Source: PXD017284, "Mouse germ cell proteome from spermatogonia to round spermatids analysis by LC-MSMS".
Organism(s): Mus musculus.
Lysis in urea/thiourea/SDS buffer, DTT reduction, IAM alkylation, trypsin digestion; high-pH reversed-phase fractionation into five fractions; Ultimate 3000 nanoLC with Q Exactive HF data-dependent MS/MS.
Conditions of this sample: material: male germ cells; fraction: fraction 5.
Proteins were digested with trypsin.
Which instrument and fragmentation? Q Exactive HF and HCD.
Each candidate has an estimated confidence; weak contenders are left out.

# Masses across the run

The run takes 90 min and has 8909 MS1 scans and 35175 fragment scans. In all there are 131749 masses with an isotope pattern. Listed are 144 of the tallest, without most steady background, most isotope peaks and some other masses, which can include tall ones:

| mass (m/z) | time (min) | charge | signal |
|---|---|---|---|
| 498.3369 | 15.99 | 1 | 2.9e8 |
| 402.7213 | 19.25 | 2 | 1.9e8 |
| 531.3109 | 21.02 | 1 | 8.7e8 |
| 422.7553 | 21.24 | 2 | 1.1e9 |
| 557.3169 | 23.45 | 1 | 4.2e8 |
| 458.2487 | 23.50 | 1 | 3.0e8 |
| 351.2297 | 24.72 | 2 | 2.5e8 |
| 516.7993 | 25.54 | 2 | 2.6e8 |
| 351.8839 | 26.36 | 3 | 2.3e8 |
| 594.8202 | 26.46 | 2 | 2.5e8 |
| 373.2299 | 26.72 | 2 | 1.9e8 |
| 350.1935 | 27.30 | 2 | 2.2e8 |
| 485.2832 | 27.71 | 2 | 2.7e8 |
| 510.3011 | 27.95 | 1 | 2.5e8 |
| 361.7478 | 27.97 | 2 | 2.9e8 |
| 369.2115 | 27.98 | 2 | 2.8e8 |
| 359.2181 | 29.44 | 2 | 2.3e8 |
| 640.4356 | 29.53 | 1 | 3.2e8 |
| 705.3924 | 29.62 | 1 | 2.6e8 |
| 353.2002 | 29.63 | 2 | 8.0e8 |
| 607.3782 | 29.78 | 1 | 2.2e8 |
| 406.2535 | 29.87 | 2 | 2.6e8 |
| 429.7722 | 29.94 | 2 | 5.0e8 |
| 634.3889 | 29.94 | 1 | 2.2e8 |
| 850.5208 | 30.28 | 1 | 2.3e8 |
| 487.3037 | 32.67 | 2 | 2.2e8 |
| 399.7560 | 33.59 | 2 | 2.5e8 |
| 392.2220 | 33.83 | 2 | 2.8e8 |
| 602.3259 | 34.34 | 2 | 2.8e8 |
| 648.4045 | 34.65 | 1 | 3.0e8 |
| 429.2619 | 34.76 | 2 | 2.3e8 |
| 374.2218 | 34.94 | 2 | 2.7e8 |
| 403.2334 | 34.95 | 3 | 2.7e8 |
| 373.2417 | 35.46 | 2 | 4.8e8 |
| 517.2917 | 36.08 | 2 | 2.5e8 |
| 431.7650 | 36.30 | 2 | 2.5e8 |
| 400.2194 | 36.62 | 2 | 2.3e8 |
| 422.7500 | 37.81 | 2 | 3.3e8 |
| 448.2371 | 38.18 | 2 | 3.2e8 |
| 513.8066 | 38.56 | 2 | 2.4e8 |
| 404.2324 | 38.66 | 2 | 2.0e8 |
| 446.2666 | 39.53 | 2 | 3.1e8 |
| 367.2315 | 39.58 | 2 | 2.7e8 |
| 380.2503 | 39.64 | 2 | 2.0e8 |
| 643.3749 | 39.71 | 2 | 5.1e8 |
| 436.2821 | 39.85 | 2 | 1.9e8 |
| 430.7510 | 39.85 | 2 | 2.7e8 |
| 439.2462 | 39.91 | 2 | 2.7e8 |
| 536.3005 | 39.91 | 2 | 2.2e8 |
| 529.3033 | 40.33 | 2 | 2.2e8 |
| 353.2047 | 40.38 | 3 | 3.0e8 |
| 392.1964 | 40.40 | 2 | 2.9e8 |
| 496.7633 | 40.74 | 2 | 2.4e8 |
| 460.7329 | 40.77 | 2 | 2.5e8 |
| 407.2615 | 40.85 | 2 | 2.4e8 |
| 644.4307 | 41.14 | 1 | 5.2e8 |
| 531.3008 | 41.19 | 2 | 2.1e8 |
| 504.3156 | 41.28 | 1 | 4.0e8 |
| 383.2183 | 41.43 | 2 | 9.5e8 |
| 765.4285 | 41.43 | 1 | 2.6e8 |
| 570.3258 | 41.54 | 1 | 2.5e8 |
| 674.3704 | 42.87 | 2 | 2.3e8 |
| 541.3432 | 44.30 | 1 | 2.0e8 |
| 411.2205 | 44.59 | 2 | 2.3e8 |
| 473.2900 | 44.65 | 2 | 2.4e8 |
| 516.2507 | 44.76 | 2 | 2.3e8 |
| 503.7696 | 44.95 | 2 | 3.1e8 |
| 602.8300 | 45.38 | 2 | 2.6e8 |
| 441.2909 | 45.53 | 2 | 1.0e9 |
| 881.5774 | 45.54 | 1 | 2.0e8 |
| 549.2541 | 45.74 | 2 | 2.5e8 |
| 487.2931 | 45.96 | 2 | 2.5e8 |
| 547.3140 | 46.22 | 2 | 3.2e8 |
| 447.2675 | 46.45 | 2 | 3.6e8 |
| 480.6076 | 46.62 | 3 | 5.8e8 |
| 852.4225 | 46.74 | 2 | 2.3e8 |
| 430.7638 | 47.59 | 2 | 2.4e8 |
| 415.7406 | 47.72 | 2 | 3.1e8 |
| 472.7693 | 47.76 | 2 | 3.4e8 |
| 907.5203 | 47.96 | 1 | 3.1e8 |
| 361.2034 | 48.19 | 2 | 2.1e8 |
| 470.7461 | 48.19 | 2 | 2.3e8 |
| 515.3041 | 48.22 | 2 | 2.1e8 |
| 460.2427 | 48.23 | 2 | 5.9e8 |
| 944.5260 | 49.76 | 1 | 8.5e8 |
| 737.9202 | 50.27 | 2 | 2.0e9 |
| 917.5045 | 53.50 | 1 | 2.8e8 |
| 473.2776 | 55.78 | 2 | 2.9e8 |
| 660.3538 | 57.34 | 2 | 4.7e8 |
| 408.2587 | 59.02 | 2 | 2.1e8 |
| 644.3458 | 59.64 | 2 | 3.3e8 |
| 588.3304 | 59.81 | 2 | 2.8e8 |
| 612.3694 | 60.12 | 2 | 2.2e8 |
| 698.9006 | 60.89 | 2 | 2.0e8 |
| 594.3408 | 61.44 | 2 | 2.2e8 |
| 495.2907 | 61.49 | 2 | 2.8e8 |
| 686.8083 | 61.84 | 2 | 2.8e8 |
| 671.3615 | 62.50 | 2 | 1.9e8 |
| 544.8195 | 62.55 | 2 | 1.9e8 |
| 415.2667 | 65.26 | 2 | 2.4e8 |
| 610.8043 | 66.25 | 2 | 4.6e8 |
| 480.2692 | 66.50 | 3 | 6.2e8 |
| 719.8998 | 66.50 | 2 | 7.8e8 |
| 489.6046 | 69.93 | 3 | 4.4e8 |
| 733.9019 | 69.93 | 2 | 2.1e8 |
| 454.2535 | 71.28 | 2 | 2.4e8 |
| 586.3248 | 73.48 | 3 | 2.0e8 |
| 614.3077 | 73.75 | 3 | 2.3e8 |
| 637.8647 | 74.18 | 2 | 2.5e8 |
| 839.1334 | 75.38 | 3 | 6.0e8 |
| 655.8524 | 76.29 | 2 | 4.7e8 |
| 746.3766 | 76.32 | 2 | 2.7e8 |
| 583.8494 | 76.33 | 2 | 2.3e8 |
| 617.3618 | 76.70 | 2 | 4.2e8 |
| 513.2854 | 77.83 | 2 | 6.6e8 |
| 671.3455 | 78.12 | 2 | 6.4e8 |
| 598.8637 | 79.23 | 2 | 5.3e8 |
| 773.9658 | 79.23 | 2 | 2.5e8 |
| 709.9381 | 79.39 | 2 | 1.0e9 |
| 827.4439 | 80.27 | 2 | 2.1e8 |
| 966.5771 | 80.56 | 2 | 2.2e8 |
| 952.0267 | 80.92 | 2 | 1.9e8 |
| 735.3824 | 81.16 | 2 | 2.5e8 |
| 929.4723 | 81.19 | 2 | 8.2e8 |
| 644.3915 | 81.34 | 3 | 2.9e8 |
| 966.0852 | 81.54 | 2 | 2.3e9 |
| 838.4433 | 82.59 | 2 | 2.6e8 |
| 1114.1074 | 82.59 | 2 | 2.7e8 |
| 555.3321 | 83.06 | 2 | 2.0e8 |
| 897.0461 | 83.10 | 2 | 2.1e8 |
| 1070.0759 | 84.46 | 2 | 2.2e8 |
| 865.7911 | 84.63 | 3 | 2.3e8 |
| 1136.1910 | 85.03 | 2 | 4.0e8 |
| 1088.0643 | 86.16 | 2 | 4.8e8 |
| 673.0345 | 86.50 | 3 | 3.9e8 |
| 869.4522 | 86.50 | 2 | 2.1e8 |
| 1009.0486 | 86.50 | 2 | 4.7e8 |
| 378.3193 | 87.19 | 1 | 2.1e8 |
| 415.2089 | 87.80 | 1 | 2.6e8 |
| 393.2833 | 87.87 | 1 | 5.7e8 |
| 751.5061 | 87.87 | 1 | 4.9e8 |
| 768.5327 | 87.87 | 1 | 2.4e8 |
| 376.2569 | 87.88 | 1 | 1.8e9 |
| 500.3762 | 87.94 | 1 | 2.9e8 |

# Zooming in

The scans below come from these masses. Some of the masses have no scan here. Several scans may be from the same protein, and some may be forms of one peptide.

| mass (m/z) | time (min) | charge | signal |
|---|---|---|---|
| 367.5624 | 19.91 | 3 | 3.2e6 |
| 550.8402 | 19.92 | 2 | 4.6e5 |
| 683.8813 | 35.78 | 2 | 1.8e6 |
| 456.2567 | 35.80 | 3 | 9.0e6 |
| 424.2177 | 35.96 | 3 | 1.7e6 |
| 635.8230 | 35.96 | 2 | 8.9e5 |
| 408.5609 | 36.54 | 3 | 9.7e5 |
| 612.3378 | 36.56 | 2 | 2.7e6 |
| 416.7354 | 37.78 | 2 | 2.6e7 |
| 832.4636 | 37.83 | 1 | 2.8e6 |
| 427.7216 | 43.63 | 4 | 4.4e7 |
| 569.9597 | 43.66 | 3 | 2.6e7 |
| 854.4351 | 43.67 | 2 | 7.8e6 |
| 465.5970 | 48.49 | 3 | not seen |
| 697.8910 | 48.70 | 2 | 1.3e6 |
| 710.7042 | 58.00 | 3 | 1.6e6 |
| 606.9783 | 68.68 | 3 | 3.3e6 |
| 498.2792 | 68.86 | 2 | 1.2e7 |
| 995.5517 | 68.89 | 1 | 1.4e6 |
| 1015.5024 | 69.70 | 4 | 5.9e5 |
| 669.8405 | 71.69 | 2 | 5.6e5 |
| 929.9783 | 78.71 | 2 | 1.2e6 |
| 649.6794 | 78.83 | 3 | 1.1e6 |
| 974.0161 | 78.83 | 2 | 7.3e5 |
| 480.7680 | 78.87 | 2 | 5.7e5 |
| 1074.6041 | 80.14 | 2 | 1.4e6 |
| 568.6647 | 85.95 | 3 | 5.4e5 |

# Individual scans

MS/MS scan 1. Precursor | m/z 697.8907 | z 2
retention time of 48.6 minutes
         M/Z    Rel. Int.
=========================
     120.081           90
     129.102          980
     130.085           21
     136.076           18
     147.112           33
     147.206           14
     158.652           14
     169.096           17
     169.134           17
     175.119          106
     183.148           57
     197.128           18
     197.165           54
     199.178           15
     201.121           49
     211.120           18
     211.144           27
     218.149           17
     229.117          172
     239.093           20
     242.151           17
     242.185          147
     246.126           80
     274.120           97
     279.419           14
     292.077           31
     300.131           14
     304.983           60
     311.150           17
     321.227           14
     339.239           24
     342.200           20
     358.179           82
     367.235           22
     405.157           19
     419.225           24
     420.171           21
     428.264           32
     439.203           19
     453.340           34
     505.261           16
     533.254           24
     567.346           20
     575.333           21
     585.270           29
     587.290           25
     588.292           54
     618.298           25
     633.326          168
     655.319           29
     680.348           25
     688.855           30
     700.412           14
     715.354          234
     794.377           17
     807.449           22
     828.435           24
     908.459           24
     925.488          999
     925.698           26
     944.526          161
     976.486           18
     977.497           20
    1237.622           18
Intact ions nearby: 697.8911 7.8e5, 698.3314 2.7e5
Best hit: IDLKPLPPMTNR - 99%
Source protein: Terminal uridylyltransferase 4 (Tut4, B2RX14)
Peaks accounted for:
925.488: y8+
715.354: y6+
229.117: b2+
175.119: y1+
358.179: y6++
201.121: a2+
618.298: y5+
908.459: y8-NH3+
339.239: int. LKP
828.435: y7+
342.200: b3+
567.346: b5+

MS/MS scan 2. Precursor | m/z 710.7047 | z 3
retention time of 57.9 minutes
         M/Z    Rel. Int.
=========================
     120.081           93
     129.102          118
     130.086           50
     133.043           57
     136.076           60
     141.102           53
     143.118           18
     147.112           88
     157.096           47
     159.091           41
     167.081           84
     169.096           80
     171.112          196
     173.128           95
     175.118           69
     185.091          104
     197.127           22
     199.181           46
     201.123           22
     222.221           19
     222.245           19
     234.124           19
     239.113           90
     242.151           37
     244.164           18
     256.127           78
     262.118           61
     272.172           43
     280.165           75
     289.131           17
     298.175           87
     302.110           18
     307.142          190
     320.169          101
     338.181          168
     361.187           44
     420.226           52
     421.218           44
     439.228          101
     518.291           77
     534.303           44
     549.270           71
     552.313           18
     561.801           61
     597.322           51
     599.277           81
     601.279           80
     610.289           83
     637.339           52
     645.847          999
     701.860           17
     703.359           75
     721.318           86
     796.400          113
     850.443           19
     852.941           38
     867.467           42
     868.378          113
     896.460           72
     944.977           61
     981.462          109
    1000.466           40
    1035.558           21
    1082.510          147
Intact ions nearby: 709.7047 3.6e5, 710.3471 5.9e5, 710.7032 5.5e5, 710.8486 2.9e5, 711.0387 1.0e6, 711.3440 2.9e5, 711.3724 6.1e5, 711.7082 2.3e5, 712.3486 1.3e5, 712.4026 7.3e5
Best hit: LGAPSLWDPASPAPTSGPRPR - 99%
Source protein: PHD finger protein 1 (Phf1, A0A494B9I3)
Peaks accounted for:
645.847: y13++
171.112: b2+
796.400: y15++
185.091: int. PS
298.175: int. PSL
167.081: int. PS-H2O
599.277: int. PSLWD
169.096: int. AP
256.127: int. APS
518.291: y10++
703.359: y14++
280.165: int. PSL-H2O
896.460: y17++
175.118: y1+
944.977: y18++
561.801: y11++
141.102: int. AP-CO
637.339: y13-NH3++
597.322: y12++
157.096: int. PS-CO
272.172: y2+
867.467: y8+
159.091: imm W
852.941: y16++
242.151: b3+
1035.558: y10+
850.443: y8-NH3+
143.118: a2+
Further peaks fit a co-eluting peptide: SLHTLFGDELC(cam)K, 2+, precursor 710.35. Ions: y1+ 147.112, b2+ 201.123, y2+ 307.142, b3+ 338.181, y3+ 420.226, b4+ 439.228, y4+ 549.270, b5+ 552.313, y6+ 721.318, y7+ 868.378, y8+ 981.462, b9+ 1000.466, y9+ 1082.510

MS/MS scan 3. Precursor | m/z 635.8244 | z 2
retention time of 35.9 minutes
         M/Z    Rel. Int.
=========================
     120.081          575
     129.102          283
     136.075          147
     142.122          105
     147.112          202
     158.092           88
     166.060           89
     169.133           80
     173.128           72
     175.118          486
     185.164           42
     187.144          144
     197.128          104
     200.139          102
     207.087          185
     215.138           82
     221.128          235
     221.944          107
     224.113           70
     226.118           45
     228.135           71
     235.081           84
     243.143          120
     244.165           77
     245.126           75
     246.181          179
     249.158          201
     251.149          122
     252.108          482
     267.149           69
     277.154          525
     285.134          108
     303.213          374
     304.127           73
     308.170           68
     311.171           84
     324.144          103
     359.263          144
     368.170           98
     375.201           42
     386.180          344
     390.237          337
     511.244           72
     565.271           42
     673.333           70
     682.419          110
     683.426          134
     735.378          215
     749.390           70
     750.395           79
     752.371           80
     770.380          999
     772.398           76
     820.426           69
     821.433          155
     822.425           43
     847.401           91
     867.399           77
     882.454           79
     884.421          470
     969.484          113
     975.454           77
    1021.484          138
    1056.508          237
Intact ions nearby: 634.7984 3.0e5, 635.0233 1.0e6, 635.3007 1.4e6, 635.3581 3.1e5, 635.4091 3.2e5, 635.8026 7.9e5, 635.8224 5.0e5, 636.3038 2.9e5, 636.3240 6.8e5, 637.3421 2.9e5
Best hit: LTSSFVSMDKR - 99%
Source protein: Terminal uridylyltransferase 4 (Tut4, B2RX14)
Peaks accounted for:
120.081: imm F
175.118: y1+
303.213: y2+
1056.508: y9+
735.378: y6+
187.144: a2+
969.484: y8+
197.128: b2-H2O+
158.092: y1-NH3+
215.138: b2+
882.454: y7+

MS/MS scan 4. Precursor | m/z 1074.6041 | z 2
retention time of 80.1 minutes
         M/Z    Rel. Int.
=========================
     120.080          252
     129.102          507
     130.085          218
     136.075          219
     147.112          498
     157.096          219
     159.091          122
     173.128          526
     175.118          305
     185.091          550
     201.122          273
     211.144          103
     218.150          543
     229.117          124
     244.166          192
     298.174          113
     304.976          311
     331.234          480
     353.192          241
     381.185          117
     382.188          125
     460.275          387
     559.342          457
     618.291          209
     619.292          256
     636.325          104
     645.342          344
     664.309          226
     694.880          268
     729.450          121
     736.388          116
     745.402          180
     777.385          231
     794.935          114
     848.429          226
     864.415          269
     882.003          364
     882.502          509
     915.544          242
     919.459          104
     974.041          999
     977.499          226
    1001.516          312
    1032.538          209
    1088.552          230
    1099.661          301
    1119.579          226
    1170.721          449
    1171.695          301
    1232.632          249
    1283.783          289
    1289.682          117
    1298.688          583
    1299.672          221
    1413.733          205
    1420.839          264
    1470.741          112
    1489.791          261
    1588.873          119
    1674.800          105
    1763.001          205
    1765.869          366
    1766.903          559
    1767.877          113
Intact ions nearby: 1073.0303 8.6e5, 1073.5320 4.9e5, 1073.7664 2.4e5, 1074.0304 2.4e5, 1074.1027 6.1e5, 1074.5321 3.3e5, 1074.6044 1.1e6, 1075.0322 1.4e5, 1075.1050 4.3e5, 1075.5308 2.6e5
Best hit: SLPSPSSAHLAALSVAVVELAK at M+1 - 99%
Source protein: Terminal uridylyltransferase 4 (Tut4, B2RX14)
Peaks accounted for:
974.041: y20++
185.091: int. PS
218.150: y2+
173.128: a2+
882.502: y18++ 13C
129.102: y1-H2O+
147.112: y1+
331.234: y3+
559.342: y5+
1170.721: y12+
460.275: y4+
882.003: y18++
1099.661: y11+
1283.783: y13+
201.122: b2+
864.415: b9+
1420.839: y14+
1489.791: b16+
915.544: y9+
1119.579: b12+
977.499: b10+
157.096: int. PS-CO
130.085: y1-NH3+
1763.001: y18+
745.402: b16++
229.117: int. VE
729.450: y7+
1588.873: b17+
736.388: b16-H2O++
794.935: b17++
298.174: b3+
211.144: int. LP

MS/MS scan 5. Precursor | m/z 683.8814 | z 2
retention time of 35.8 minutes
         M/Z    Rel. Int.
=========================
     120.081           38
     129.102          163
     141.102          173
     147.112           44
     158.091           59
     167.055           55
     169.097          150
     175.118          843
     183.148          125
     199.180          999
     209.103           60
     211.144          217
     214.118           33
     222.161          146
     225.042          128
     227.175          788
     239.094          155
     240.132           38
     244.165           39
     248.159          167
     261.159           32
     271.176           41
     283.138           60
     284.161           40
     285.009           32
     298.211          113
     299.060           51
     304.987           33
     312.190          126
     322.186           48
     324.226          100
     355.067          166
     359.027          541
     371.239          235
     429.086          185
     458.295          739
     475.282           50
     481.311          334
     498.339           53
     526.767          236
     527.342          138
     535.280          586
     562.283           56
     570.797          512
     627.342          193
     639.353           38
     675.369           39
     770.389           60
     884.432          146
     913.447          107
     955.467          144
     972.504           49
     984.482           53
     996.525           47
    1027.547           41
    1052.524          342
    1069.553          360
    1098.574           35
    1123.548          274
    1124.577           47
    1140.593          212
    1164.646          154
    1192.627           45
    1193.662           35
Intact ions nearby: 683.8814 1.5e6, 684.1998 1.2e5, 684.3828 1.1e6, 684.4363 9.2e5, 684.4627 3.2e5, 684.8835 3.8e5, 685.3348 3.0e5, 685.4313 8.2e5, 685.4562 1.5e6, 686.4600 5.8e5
Best hit: IIAPANMERPVR - 99%
Source protein: Abl interactor 1 (Abi1, Q8CBW3)
Peaks accounted for:
199.180: a2+
175.118: y1+
227.175: b2+
535.280: y9++
570.797: y10++
1069.553: y9+
1052.524: y9-NH3+
526.767: y9-NH3++
371.239: y3+
1140.593: y10+
627.342: y11++
141.102: int. AP-CO
169.097: int. AP
884.432: y7-NH3+
955.467: y8-NH3+
527.342: y4+
298.211: b3+
283.138: int. PAN
770.389: y6-NH3+
158.091: y1-NH3+
562.283: y10-NH3++
972.504: y8+
996.525: b9+
675.369: precursor-NH3++
639.353: y5-NH3+
240.132: int. APA

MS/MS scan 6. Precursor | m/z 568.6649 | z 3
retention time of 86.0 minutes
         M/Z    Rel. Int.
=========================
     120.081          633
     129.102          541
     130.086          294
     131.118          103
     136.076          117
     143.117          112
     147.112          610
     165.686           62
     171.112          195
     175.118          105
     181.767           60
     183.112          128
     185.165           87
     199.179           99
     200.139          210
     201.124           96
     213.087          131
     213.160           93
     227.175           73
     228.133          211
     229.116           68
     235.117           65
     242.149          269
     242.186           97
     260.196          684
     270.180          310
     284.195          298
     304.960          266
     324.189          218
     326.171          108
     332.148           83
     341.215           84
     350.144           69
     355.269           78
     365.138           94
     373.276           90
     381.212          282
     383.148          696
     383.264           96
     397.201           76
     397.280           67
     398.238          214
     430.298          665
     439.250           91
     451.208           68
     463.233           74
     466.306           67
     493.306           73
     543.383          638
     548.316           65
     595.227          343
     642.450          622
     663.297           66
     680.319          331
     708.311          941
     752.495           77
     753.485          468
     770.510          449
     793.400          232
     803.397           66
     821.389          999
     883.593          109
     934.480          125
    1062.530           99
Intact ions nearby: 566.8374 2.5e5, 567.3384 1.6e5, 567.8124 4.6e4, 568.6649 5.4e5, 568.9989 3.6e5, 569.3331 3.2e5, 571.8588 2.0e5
Best hit: MNHPDLLIQVLGILK - 99%
Source protein: Terminal uridylyltransferase 4 (Tut4, B2RX14)
Peaks accounted for:
821.389: b7+
708.311: b6+
383.148: b3+
260.196: y2+
430.298: y4+
543.383: y5+
642.450: y6+
147.112: y1+
129.102: y1-H2O+
753.485: y7-NH3+
770.510: y7+
595.227: b5+
680.319: a6+
270.180: int. VLG
284.195: int. LGI
130.086: y1-NH3+
242.149: int. IQ
793.400: a7+
398.238: int. QVLG
228.133: int. QV
200.139: int. QV-CO
171.112: int. LG
213.087: int. PD
934.480: b8+
143.117: int. LG-CO
883.593: y8+
326.171: int. PDL
1062.530: b9+
199.179: int. LL-CO
242.186: y2-H2O+
201.124: int. DL-CO
383.264: int. VLGI
365.138: b3-H2O+
213.160: int. VL
439.250: int. PDLL
373.276: y3+
185.165: int. VL-CO
341.215: int. IQV
355.269: y3-H2O+
227.175: int. LL
350.144: int. HPD
229.116: int. DL
397.280: int. LGIL
235.117: int. HP

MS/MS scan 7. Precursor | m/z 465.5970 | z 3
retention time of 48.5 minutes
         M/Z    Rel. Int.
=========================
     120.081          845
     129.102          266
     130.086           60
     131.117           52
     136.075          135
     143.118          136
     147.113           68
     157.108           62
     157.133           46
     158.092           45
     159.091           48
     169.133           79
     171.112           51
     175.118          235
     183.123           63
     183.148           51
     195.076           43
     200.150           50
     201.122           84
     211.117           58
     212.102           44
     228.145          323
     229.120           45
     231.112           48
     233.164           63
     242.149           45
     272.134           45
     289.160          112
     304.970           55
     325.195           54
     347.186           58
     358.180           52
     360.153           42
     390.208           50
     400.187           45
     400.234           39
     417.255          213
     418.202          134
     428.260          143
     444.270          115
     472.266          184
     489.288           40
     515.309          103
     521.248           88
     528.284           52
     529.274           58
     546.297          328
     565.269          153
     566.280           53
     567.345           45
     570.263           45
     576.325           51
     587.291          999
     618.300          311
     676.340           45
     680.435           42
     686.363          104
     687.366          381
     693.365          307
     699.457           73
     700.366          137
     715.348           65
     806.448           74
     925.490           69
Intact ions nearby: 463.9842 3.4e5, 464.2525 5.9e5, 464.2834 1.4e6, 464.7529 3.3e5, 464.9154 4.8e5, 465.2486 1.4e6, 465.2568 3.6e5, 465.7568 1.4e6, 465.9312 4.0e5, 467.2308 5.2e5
Same neutral mass as scan 1, in a different charge state and at about the same time. Recurring here: that scan's b2+, b5+, y1+, y5+, y6+, y6++ and y8+.
Best hit: IDLKPLPPMTNR - 99%
Source protein: Terminal uridylyltransferase 4 (Tut4, B2RX14)
Peaks accounted for:
618.300: y5+
175.118: y1+
289.160: y2+
521.248: y4+
201.122: a2+
925.490: y8+
715.348: y6+
157.108: y1-H2O+
358.180: y6++
390.208: y3+
158.092: y1-NH3+
567.345: b5+
229.120: b2+
272.134: y2-NH3+
680.435: b6+
Further peaks fit a co-eluting peptide: RAPFDLFENRK, 3+, precursor 464.92. Ions: y1+ 147.113, b2+ 228.145, b3+ 325.195, y3+ 417.255, b4+ 472.266, y4+ 546.297, b5+ 587.291, y5+ 693.365, y6+ 806.448

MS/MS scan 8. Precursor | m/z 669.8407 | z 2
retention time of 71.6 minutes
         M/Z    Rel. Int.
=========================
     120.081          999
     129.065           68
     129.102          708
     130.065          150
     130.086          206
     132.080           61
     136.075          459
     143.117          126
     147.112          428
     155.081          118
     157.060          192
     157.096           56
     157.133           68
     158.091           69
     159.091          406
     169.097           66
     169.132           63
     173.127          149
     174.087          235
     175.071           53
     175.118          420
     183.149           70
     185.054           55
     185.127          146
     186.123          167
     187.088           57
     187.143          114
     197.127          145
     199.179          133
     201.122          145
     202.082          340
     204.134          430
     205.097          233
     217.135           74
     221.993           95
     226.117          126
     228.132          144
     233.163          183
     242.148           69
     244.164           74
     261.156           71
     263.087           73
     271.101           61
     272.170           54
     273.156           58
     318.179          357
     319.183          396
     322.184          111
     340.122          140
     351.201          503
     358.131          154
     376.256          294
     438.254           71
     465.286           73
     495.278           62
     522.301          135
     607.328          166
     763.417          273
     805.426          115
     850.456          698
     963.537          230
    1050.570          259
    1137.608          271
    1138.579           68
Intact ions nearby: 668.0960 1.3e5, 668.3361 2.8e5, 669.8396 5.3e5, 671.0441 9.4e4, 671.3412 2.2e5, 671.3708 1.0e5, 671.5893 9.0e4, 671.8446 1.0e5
Best hit: NSSSISGVWVFR - 99%
Source protein: Elongation factor 1-gamma (Eef1g, Q9D8N0)
Peaks accounted for:
120.081: imm F
850.456: y7+
175.118: y1+
159.091: imm W
202.082: b2+
763.417: y6+
1137.608: y10+
1050.570: y9+
174.087: a2+
963.537: y8+
607.328: y4+
358.131: b4-H2O+
322.184: y2+
158.091: y1-NH3+
271.101: b3-H2O+
185.054: b2-NH3+

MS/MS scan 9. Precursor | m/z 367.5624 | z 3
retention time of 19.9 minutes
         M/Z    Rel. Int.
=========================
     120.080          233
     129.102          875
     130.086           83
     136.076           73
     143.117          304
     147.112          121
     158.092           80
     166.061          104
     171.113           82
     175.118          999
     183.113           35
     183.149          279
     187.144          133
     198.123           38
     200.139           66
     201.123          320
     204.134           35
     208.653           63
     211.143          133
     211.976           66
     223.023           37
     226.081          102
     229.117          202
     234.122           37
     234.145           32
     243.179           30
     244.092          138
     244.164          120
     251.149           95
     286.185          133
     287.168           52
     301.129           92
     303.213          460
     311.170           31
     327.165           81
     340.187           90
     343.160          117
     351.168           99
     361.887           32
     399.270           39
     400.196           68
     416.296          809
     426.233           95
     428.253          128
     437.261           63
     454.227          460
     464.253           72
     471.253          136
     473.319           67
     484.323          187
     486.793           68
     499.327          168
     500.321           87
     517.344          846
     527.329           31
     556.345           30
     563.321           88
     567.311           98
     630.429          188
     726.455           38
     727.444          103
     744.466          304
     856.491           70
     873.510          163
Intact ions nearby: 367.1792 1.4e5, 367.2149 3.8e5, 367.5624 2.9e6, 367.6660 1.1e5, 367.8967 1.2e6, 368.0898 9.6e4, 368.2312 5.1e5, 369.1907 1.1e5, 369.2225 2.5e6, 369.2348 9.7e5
Best hit: KVENLTLKR - 99%
Source protein: Transcription initiation factor TFIID subunit 7-like (Taf7l, Q9D3R9)
Peaks accounted for:
175.118: y1+
517.344: y4+
416.296: y3+
303.213: y2+
454.227: b4-NH3+
201.123: int. VE-CO
744.466: y6+
229.117: int. VE
630.429: y5+
499.327: y4-H2O+
873.510: y7+
244.092: int. EN
471.253: b4+
211.143: b2-NH3+
286.185: y2-NH3+
428.253: y7-H2O++
343.160: int. VEN
727.444: y6-NH3+
226.081: int. EN-H2O
567.311: b5-NH3+
340.187: b3-NH3+
500.321: y4-NH3+
158.092: y1-NH3+
856.491: y7-NH3+
486.793: y8++
200.139: y3-NH3++
208.653: y3++
437.261: y7++
399.270: y3-NH3+
726.455: y6-H2O+
361.887: precursor-NH3+++

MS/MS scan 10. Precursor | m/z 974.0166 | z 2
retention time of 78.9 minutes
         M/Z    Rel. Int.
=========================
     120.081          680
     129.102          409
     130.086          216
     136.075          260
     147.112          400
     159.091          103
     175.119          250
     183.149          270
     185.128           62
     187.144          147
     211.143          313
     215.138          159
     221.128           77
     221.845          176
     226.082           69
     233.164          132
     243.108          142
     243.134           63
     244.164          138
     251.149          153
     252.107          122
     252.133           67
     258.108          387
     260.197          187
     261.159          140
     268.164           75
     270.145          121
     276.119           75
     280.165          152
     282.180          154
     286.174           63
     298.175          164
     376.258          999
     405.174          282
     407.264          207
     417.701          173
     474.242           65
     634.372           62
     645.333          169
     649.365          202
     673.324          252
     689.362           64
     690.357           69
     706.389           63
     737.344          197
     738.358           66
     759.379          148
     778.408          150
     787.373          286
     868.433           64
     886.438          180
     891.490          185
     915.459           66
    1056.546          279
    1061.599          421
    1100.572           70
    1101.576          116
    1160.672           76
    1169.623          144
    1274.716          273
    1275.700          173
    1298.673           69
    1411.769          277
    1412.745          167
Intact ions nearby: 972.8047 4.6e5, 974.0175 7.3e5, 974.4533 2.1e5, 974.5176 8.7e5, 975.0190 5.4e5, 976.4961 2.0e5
Best hit: SSTFLHNVGLLENQFIK - 99%
Source protein: Ubiquitin carboxyl-terminal hydrolase 26 (Usp26, Q99MX1)
Peaks accounted for:
120.081: imm F
1061.599: y9+
129.102: y1-H2O+
147.112: y1+
258.108: b3-H2O+
787.373: b7+
405.174: b4-H2O+
1056.546: b10+
1411.769: y12+
1274.716: y11+
673.324: b6+
130.086: y1-NH3+
407.264: y3+
649.365: y5+
260.197: y2+
891.490: y7+
886.438: b8+
645.333: a6+
215.138: int. LE-CO
251.149: int. LH
778.408: y6+
759.379: a7+
1169.623: b11+
243.108: int. NQ
261.159: int. FL
233.164: int. FL-CO
252.107: int. HN
1160.672: y10+
276.119: b3+
1298.673: b12+
868.433: b8-H2O+
243.134: int. LE
706.389: y12++

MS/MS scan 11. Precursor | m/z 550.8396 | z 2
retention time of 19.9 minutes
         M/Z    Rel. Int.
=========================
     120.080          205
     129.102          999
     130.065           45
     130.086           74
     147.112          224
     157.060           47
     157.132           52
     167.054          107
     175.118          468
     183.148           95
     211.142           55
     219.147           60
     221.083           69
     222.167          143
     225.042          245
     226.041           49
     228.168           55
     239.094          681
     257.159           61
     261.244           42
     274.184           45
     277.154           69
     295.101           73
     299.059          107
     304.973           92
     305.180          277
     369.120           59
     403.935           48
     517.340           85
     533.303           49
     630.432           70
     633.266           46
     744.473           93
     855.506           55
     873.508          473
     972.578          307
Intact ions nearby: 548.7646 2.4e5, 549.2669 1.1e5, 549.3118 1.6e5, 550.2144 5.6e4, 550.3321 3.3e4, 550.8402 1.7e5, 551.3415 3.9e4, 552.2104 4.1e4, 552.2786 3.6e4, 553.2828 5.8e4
Same neutral mass as scan 9, in a different charge state and at about the same time. Recurring here: that scan's y1+, y4+, y5+, y6+ and y7+.
Best hit: KVENLTLKR - 99%
Source protein: Transcription initiation factor TFIID subunit 7-like (Taf7l, Q9D3R9)
Peaks accounted for:
873.508: y7+
175.118: y1+
972.578: y8+
744.473: y6+
517.340: y4+
630.432: y5+
228.168: b2+
211.142: b2-NH3+
855.506: y7-H2O+

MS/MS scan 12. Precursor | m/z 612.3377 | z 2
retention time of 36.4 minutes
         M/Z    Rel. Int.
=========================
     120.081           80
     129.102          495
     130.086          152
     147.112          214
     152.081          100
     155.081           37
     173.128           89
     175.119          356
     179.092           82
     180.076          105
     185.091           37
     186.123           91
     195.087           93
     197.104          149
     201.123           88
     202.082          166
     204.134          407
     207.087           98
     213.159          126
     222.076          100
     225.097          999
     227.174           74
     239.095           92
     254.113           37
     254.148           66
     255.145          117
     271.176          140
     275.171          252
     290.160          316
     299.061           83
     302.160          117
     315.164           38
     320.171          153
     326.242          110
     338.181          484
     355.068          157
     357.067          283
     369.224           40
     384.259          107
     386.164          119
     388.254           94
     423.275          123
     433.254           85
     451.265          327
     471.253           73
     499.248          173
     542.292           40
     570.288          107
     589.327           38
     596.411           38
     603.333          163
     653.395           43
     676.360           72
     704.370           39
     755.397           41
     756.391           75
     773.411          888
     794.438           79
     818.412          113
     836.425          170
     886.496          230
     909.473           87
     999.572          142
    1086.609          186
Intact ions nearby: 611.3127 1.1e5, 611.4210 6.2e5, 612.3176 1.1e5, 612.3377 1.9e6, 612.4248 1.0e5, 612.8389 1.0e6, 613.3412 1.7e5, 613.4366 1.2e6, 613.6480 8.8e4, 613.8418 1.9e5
Best hit: HSLLPSSNLAGK - 99%
Source protein: Ribonucleoprotein PTB-binding 1 (Raver1, Q9CW46)
Peaks accounted for:
225.097: b2+
773.411: y8+
129.102: y1-H2O+
338.181: b3+
204.134: y2+
451.265: b4+
275.171: y3+
886.496: y9+
147.112: y1+
1086.609: y11+
499.248: int. PSSNL
836.425: b8+
202.082: int. SN
603.333: precursor-H2O++
320.171: b3-H2O+
130.086: y1-NH3+
197.104: a2+
999.572: y10+
386.164: int. PSSN
818.412: b8-H2O+
570.288: int. PSSNLA
207.087: b2-H2O+
388.254: y4+
186.123: y2-H2O+
173.128: int. SL-CO
201.123: int. SL
433.254: b4-H2O+
756.391: y8-NH3+
227.174: int. LL
676.360: y7+
755.397: y8-H2O+
704.370: b7-H2O+
315.164: int. SNL
589.327: y6+
185.091: int. PS

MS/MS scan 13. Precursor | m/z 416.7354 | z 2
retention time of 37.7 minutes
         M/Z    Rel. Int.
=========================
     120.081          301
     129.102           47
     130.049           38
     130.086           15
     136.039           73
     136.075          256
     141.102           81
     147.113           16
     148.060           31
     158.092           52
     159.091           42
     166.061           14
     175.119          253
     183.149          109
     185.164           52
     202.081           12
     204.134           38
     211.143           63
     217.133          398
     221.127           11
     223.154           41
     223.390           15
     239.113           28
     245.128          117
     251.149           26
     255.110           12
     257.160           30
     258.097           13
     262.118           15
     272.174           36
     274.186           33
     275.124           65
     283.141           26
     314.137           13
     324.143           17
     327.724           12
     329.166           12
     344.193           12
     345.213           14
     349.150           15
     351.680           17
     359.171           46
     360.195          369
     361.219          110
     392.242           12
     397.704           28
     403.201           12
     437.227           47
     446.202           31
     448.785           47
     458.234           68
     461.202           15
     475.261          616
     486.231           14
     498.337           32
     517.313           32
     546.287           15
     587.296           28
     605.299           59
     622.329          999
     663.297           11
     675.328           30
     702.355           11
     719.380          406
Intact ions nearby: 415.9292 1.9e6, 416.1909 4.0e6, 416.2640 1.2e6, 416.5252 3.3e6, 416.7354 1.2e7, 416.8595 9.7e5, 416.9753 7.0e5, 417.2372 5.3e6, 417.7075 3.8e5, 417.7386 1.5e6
Best hit: LPFNSVR - 99%
Source protein: Ubiquitin carboxyl-terminal hydrolase 26 (Usp26, Q99MX1)
Peaks accounted for:
622.329: y5+
475.261: y4+
719.380: y6+
217.133: int. PF-CO
360.195: y6++
120.081: imm F
175.119: y1+
245.128: int. PF
361.219: y3+
183.149: a2+
458.234: y4-NH3+
211.143: b2+
605.299: y5-NH3+
158.092: y1-NH3+
359.171: int. PFN
274.186: y2+
446.202: int. PFNS
257.160: y2-NH3+
351.680: y6-NH3++
262.118: int. FN
349.150: int. FNS
344.193: y3-NH3+
202.081: int. NS
702.355: y6-NH3+

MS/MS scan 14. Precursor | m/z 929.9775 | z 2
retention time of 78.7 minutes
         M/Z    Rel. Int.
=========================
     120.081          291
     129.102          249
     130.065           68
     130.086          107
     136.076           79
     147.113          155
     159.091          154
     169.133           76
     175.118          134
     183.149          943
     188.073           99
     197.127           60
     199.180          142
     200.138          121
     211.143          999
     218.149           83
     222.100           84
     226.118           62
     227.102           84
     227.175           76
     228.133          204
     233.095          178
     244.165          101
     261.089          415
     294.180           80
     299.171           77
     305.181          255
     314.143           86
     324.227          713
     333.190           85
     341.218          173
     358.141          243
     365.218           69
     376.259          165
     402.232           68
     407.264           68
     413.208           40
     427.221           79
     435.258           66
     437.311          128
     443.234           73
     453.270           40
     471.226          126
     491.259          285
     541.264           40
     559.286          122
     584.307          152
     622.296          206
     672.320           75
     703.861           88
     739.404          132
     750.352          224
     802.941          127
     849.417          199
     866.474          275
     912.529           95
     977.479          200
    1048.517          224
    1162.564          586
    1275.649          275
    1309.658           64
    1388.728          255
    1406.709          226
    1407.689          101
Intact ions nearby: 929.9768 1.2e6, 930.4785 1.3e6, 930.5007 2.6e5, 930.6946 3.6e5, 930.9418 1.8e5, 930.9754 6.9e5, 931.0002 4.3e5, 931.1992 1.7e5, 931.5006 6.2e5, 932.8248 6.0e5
Best hit: MEPILINAQVQMWSAK - 99%
Source protein: Ubiquitin carboxyl-terminal hydrolase 26 (Usp26, Q99MX1)
Peaks accounted for:
324.227: int. PIL
1162.564: y10+
261.089: b2+
491.259: y4+
1275.649: y11+
1388.728: y12+
305.181: y3+
129.102: y1-H2O+
358.141: b3+
750.352: y6+
1048.517: y9+
622.296: y5+
977.479: y8+
849.417: y7+
233.095: a2+
341.218: int. LIN
147.113: y1+
159.091: imm W
584.307: b5+
437.311: int. PILI
471.226: b4+
200.138: y2-H2O+
130.086: y1-NH3+
314.143: int. NAQ
218.149: y2+
299.171: int. INA
453.270: int. EPIL

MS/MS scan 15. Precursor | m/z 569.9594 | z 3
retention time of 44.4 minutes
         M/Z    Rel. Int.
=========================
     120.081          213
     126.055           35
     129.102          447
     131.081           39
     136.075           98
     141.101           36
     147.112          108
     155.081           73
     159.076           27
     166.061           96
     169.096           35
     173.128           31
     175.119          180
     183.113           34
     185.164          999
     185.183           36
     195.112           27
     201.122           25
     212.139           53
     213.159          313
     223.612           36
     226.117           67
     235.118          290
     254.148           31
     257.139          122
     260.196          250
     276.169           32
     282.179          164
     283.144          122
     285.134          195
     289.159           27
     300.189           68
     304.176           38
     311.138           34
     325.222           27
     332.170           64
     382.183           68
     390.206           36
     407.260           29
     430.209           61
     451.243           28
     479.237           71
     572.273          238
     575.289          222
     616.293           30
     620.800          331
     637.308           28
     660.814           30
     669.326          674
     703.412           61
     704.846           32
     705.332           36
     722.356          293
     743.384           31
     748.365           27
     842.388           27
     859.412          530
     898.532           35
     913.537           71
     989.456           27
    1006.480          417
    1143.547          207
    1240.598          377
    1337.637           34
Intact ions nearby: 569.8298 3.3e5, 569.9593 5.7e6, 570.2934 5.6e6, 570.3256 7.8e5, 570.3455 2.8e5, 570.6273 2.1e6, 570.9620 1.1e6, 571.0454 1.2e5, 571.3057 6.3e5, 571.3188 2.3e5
Best hit: VLSAPPHFHFGQTNR - 99%
Source protein: Elongation factor 1-gamma (Eef1g, Q9D8N0)
Peaks accounted for:
185.164: a2+
669.326: y11++
859.412: y7+
1006.480: y8+
1240.598: y10+
620.800: y10++
213.159: b2+
722.356: y6+
235.118: int. PH
572.273: y9++
575.289: y5+
120.081: imm F
1143.547: y9+
285.134: int. HF
175.119: y1+
282.179: b3-H2O+
257.139: int. HF-CO
479.237: int. PPHF
300.189: b3+
382.183: int. PHF
332.170: int. PPH
430.209: y7++
131.081: int. SA-CO
705.332: y6-NH3+
141.101: int. AP-CO
390.206: y3+
169.096: int. AP
183.113: int. LS-H2O
1337.637: y11+
704.846: y12++
173.128: int. LS-CO
616.293: int. PPHFH
660.814: y11-NH3++
159.076: int. SA
989.456: y8-NH3+
842.388: y7-NH3+
195.112: int. PP
289.159: y2+
748.365: y13++
201.122: int. LS

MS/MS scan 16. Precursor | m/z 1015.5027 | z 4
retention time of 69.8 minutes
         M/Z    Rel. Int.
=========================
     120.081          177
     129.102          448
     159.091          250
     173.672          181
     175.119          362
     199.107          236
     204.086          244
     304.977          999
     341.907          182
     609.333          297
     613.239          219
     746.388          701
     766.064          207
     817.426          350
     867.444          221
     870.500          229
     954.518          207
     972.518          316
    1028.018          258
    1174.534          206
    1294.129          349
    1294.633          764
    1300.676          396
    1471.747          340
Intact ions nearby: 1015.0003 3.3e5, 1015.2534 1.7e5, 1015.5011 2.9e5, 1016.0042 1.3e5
Best hit: KQSVNISLSGC(cam)QPAPEGYSPTLQWQQQQVAHFSTVR at M+2 - 55%
Source protein: Gem-associated protein 2 (Gemin2, Q9CQQ4), if the peptide is right
Peaks accounted for:
1294.633: y22++ 13C
746.388: y6+
1300.676: y11+
175.119: y1+
817.426: y7+
1294.129: y22++
609.333: y5+
159.091: imm W
870.500: b8+
120.081: b2-H2O++

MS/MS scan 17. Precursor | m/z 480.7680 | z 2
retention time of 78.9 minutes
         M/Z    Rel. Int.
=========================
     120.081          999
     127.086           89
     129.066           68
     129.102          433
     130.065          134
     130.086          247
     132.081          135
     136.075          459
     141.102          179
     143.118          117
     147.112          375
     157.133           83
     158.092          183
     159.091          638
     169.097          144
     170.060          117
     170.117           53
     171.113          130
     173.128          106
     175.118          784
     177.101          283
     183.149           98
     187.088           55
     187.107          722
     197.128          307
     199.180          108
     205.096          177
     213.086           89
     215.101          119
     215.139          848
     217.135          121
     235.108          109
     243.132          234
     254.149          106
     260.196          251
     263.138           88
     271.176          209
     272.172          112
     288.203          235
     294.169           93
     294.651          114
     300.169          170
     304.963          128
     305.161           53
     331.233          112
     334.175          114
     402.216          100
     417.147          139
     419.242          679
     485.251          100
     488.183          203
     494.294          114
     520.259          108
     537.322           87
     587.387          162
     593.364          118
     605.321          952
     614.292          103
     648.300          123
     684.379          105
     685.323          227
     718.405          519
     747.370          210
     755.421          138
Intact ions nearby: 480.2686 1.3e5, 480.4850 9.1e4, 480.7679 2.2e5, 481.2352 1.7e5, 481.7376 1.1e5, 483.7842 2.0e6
Best hit: ELLWMLR - 95%
Source protein: Izumo sperm-egg fusion protein 1 (Izumo1, Q9D9J7)
Peaks accounted for:
605.321: y4+
215.139: a2+
175.118: y1+
419.242: y3+
159.091: imm W
718.405: y5+
288.203: y2+
243.132: b2+
271.176: y2-NH3+
158.092: y1-NH3+
294.651: y4-NH3++
402.216: y3-NH3+

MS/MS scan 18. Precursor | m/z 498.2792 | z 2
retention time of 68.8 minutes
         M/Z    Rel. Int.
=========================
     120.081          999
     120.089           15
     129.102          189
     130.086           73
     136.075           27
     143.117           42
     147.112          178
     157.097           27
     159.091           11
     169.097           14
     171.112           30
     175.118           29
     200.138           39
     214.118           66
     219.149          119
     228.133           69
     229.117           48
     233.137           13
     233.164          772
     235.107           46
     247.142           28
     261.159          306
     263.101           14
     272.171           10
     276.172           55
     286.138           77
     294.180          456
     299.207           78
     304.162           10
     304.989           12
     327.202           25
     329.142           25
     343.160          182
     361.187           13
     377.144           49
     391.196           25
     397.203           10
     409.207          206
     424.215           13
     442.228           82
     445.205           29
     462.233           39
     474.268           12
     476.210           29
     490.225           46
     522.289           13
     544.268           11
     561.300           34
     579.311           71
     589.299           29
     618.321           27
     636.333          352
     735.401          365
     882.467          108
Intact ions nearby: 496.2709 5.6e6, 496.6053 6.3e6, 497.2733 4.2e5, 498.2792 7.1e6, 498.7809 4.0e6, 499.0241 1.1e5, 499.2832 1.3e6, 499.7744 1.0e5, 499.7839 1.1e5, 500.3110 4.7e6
Best hit: IFVGGIDFK - 99%
Source protein: Protein boule-like (Boll, Q924M5)
Peaks accounted for:
120.081: imm F
233.164: a2+
294.180: y2+
735.401: y7+
636.333: y6+
261.159: b2+
409.207: y3+
129.102: y1-H2O+
343.160: int. GGID
147.112: y1+
219.149: int. FV-CO
882.467: y8+
286.138: int. GID
130.086: y1-NH3+
579.311: y5+
228.133: int. GGI
214.118: int. VGG
276.172: y2-H2O+
229.117: int. ID
235.107: int. DF-CO
143.117: int. GI-CO
561.300: y5-H2O+
171.112: int. GI
247.142: int. FV
618.321: y6-H2O+
157.097: int. VG
391.196: y3-H2O+
327.202: int. VGGI
263.101: int. DF
522.289: y4+
361.187: int. FVGG
474.268: b5+
304.162: int. FVG

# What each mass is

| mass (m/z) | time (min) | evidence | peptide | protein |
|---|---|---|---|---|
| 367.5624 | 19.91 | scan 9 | KVENLTLKR | Taf7l |
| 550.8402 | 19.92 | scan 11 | KVENLTLKR | Taf7l |
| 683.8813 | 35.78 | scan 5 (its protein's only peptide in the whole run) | IIAPANMERPVR | Abi1 (rests on one peptide) |
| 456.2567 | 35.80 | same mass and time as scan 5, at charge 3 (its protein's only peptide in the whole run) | IIAPANMERPVR | Abi1 (rests on one peptide) |
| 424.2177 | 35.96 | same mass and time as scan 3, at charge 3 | LTSSFVSMDKR | Tut4 |
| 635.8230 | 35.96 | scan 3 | LTSSFVSMDKR | Tut4 |
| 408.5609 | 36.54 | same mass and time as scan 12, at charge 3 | HSLLPSSNLAGK | Raver1 |
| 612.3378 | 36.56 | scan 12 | HSLLPSSNLAGK | Raver1 |
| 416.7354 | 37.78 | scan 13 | LPFNSVR | Usp26 |
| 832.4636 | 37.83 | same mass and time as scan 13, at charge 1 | LPFNSVR | Usp26 |
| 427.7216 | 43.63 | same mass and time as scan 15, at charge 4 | VLSAPPHFHFGQTNR | Eef1g |
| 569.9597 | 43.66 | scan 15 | VLSAPPHFHFGQTNR | Eef1g |
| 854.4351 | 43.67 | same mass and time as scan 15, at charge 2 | VLSAPPHFHFGQTNR | Eef1g |
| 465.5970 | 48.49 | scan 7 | IDLKPLPPMTNR | Tut4 |
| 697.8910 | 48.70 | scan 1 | IDLKPLPPMTNR | Tut4 |
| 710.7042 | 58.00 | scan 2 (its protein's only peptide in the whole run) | LGAPSLWDPASPAPTSGPRPR | Phf1 (rests on one peptide) |
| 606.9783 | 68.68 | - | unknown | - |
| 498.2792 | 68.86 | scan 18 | IFVGGIDFK | Boll |
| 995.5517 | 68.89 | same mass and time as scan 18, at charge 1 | IFVGGIDFK | Boll |
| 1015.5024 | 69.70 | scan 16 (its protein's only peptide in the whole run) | KQSVNISLSGC(cam)QPAPEGYSPTLQWQQQQVAHFSTVR at M+2 (uncertain) | Gemin2, if the peptide is right (rests on one peptide) |
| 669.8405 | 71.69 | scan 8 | NSSSISGVWVFR | Eef1g |
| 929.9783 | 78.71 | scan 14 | MEPILINAQVQMWSAK | Usp26 |
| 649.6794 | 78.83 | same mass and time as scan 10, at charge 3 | SSTFLHNVGLLENQFIK | Usp26 |
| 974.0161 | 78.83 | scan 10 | SSTFLHNVGLLENQFIK | Usp26 |
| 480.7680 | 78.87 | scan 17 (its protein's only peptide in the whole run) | ELLWMLR | Izumo1 (rests on one peptide) |
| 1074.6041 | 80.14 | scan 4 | SLPSPSSAHLAALSVAVVELAK at M+1 | Tut4 |
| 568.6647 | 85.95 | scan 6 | MNHPDLLIQVLGILK | Tut4 |

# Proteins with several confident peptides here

- Scans 1, 3, 4, 6 and 7: 4 peptides of Terminal uridylyltransferase 4 (Tut4, B2RX14). These scans cover residues 204-214, 363-384, 443-457 and 952-963 of its 1644 residues.
- Scans 8 and 15: 2 peptides of Elongation factor 1-gamma (Eef1g, Q9D8N0). These scans cover residues 31-45 and 367-378 of its 437 residues.
- Scans 10, 13 and 14: 3 peptides of Ubiquitin carboxyl-terminal hydrolase 26 (Usp26, Q99MX1). These scans cover residues 1-16, 159-175 and 576-582 of its 835 residues.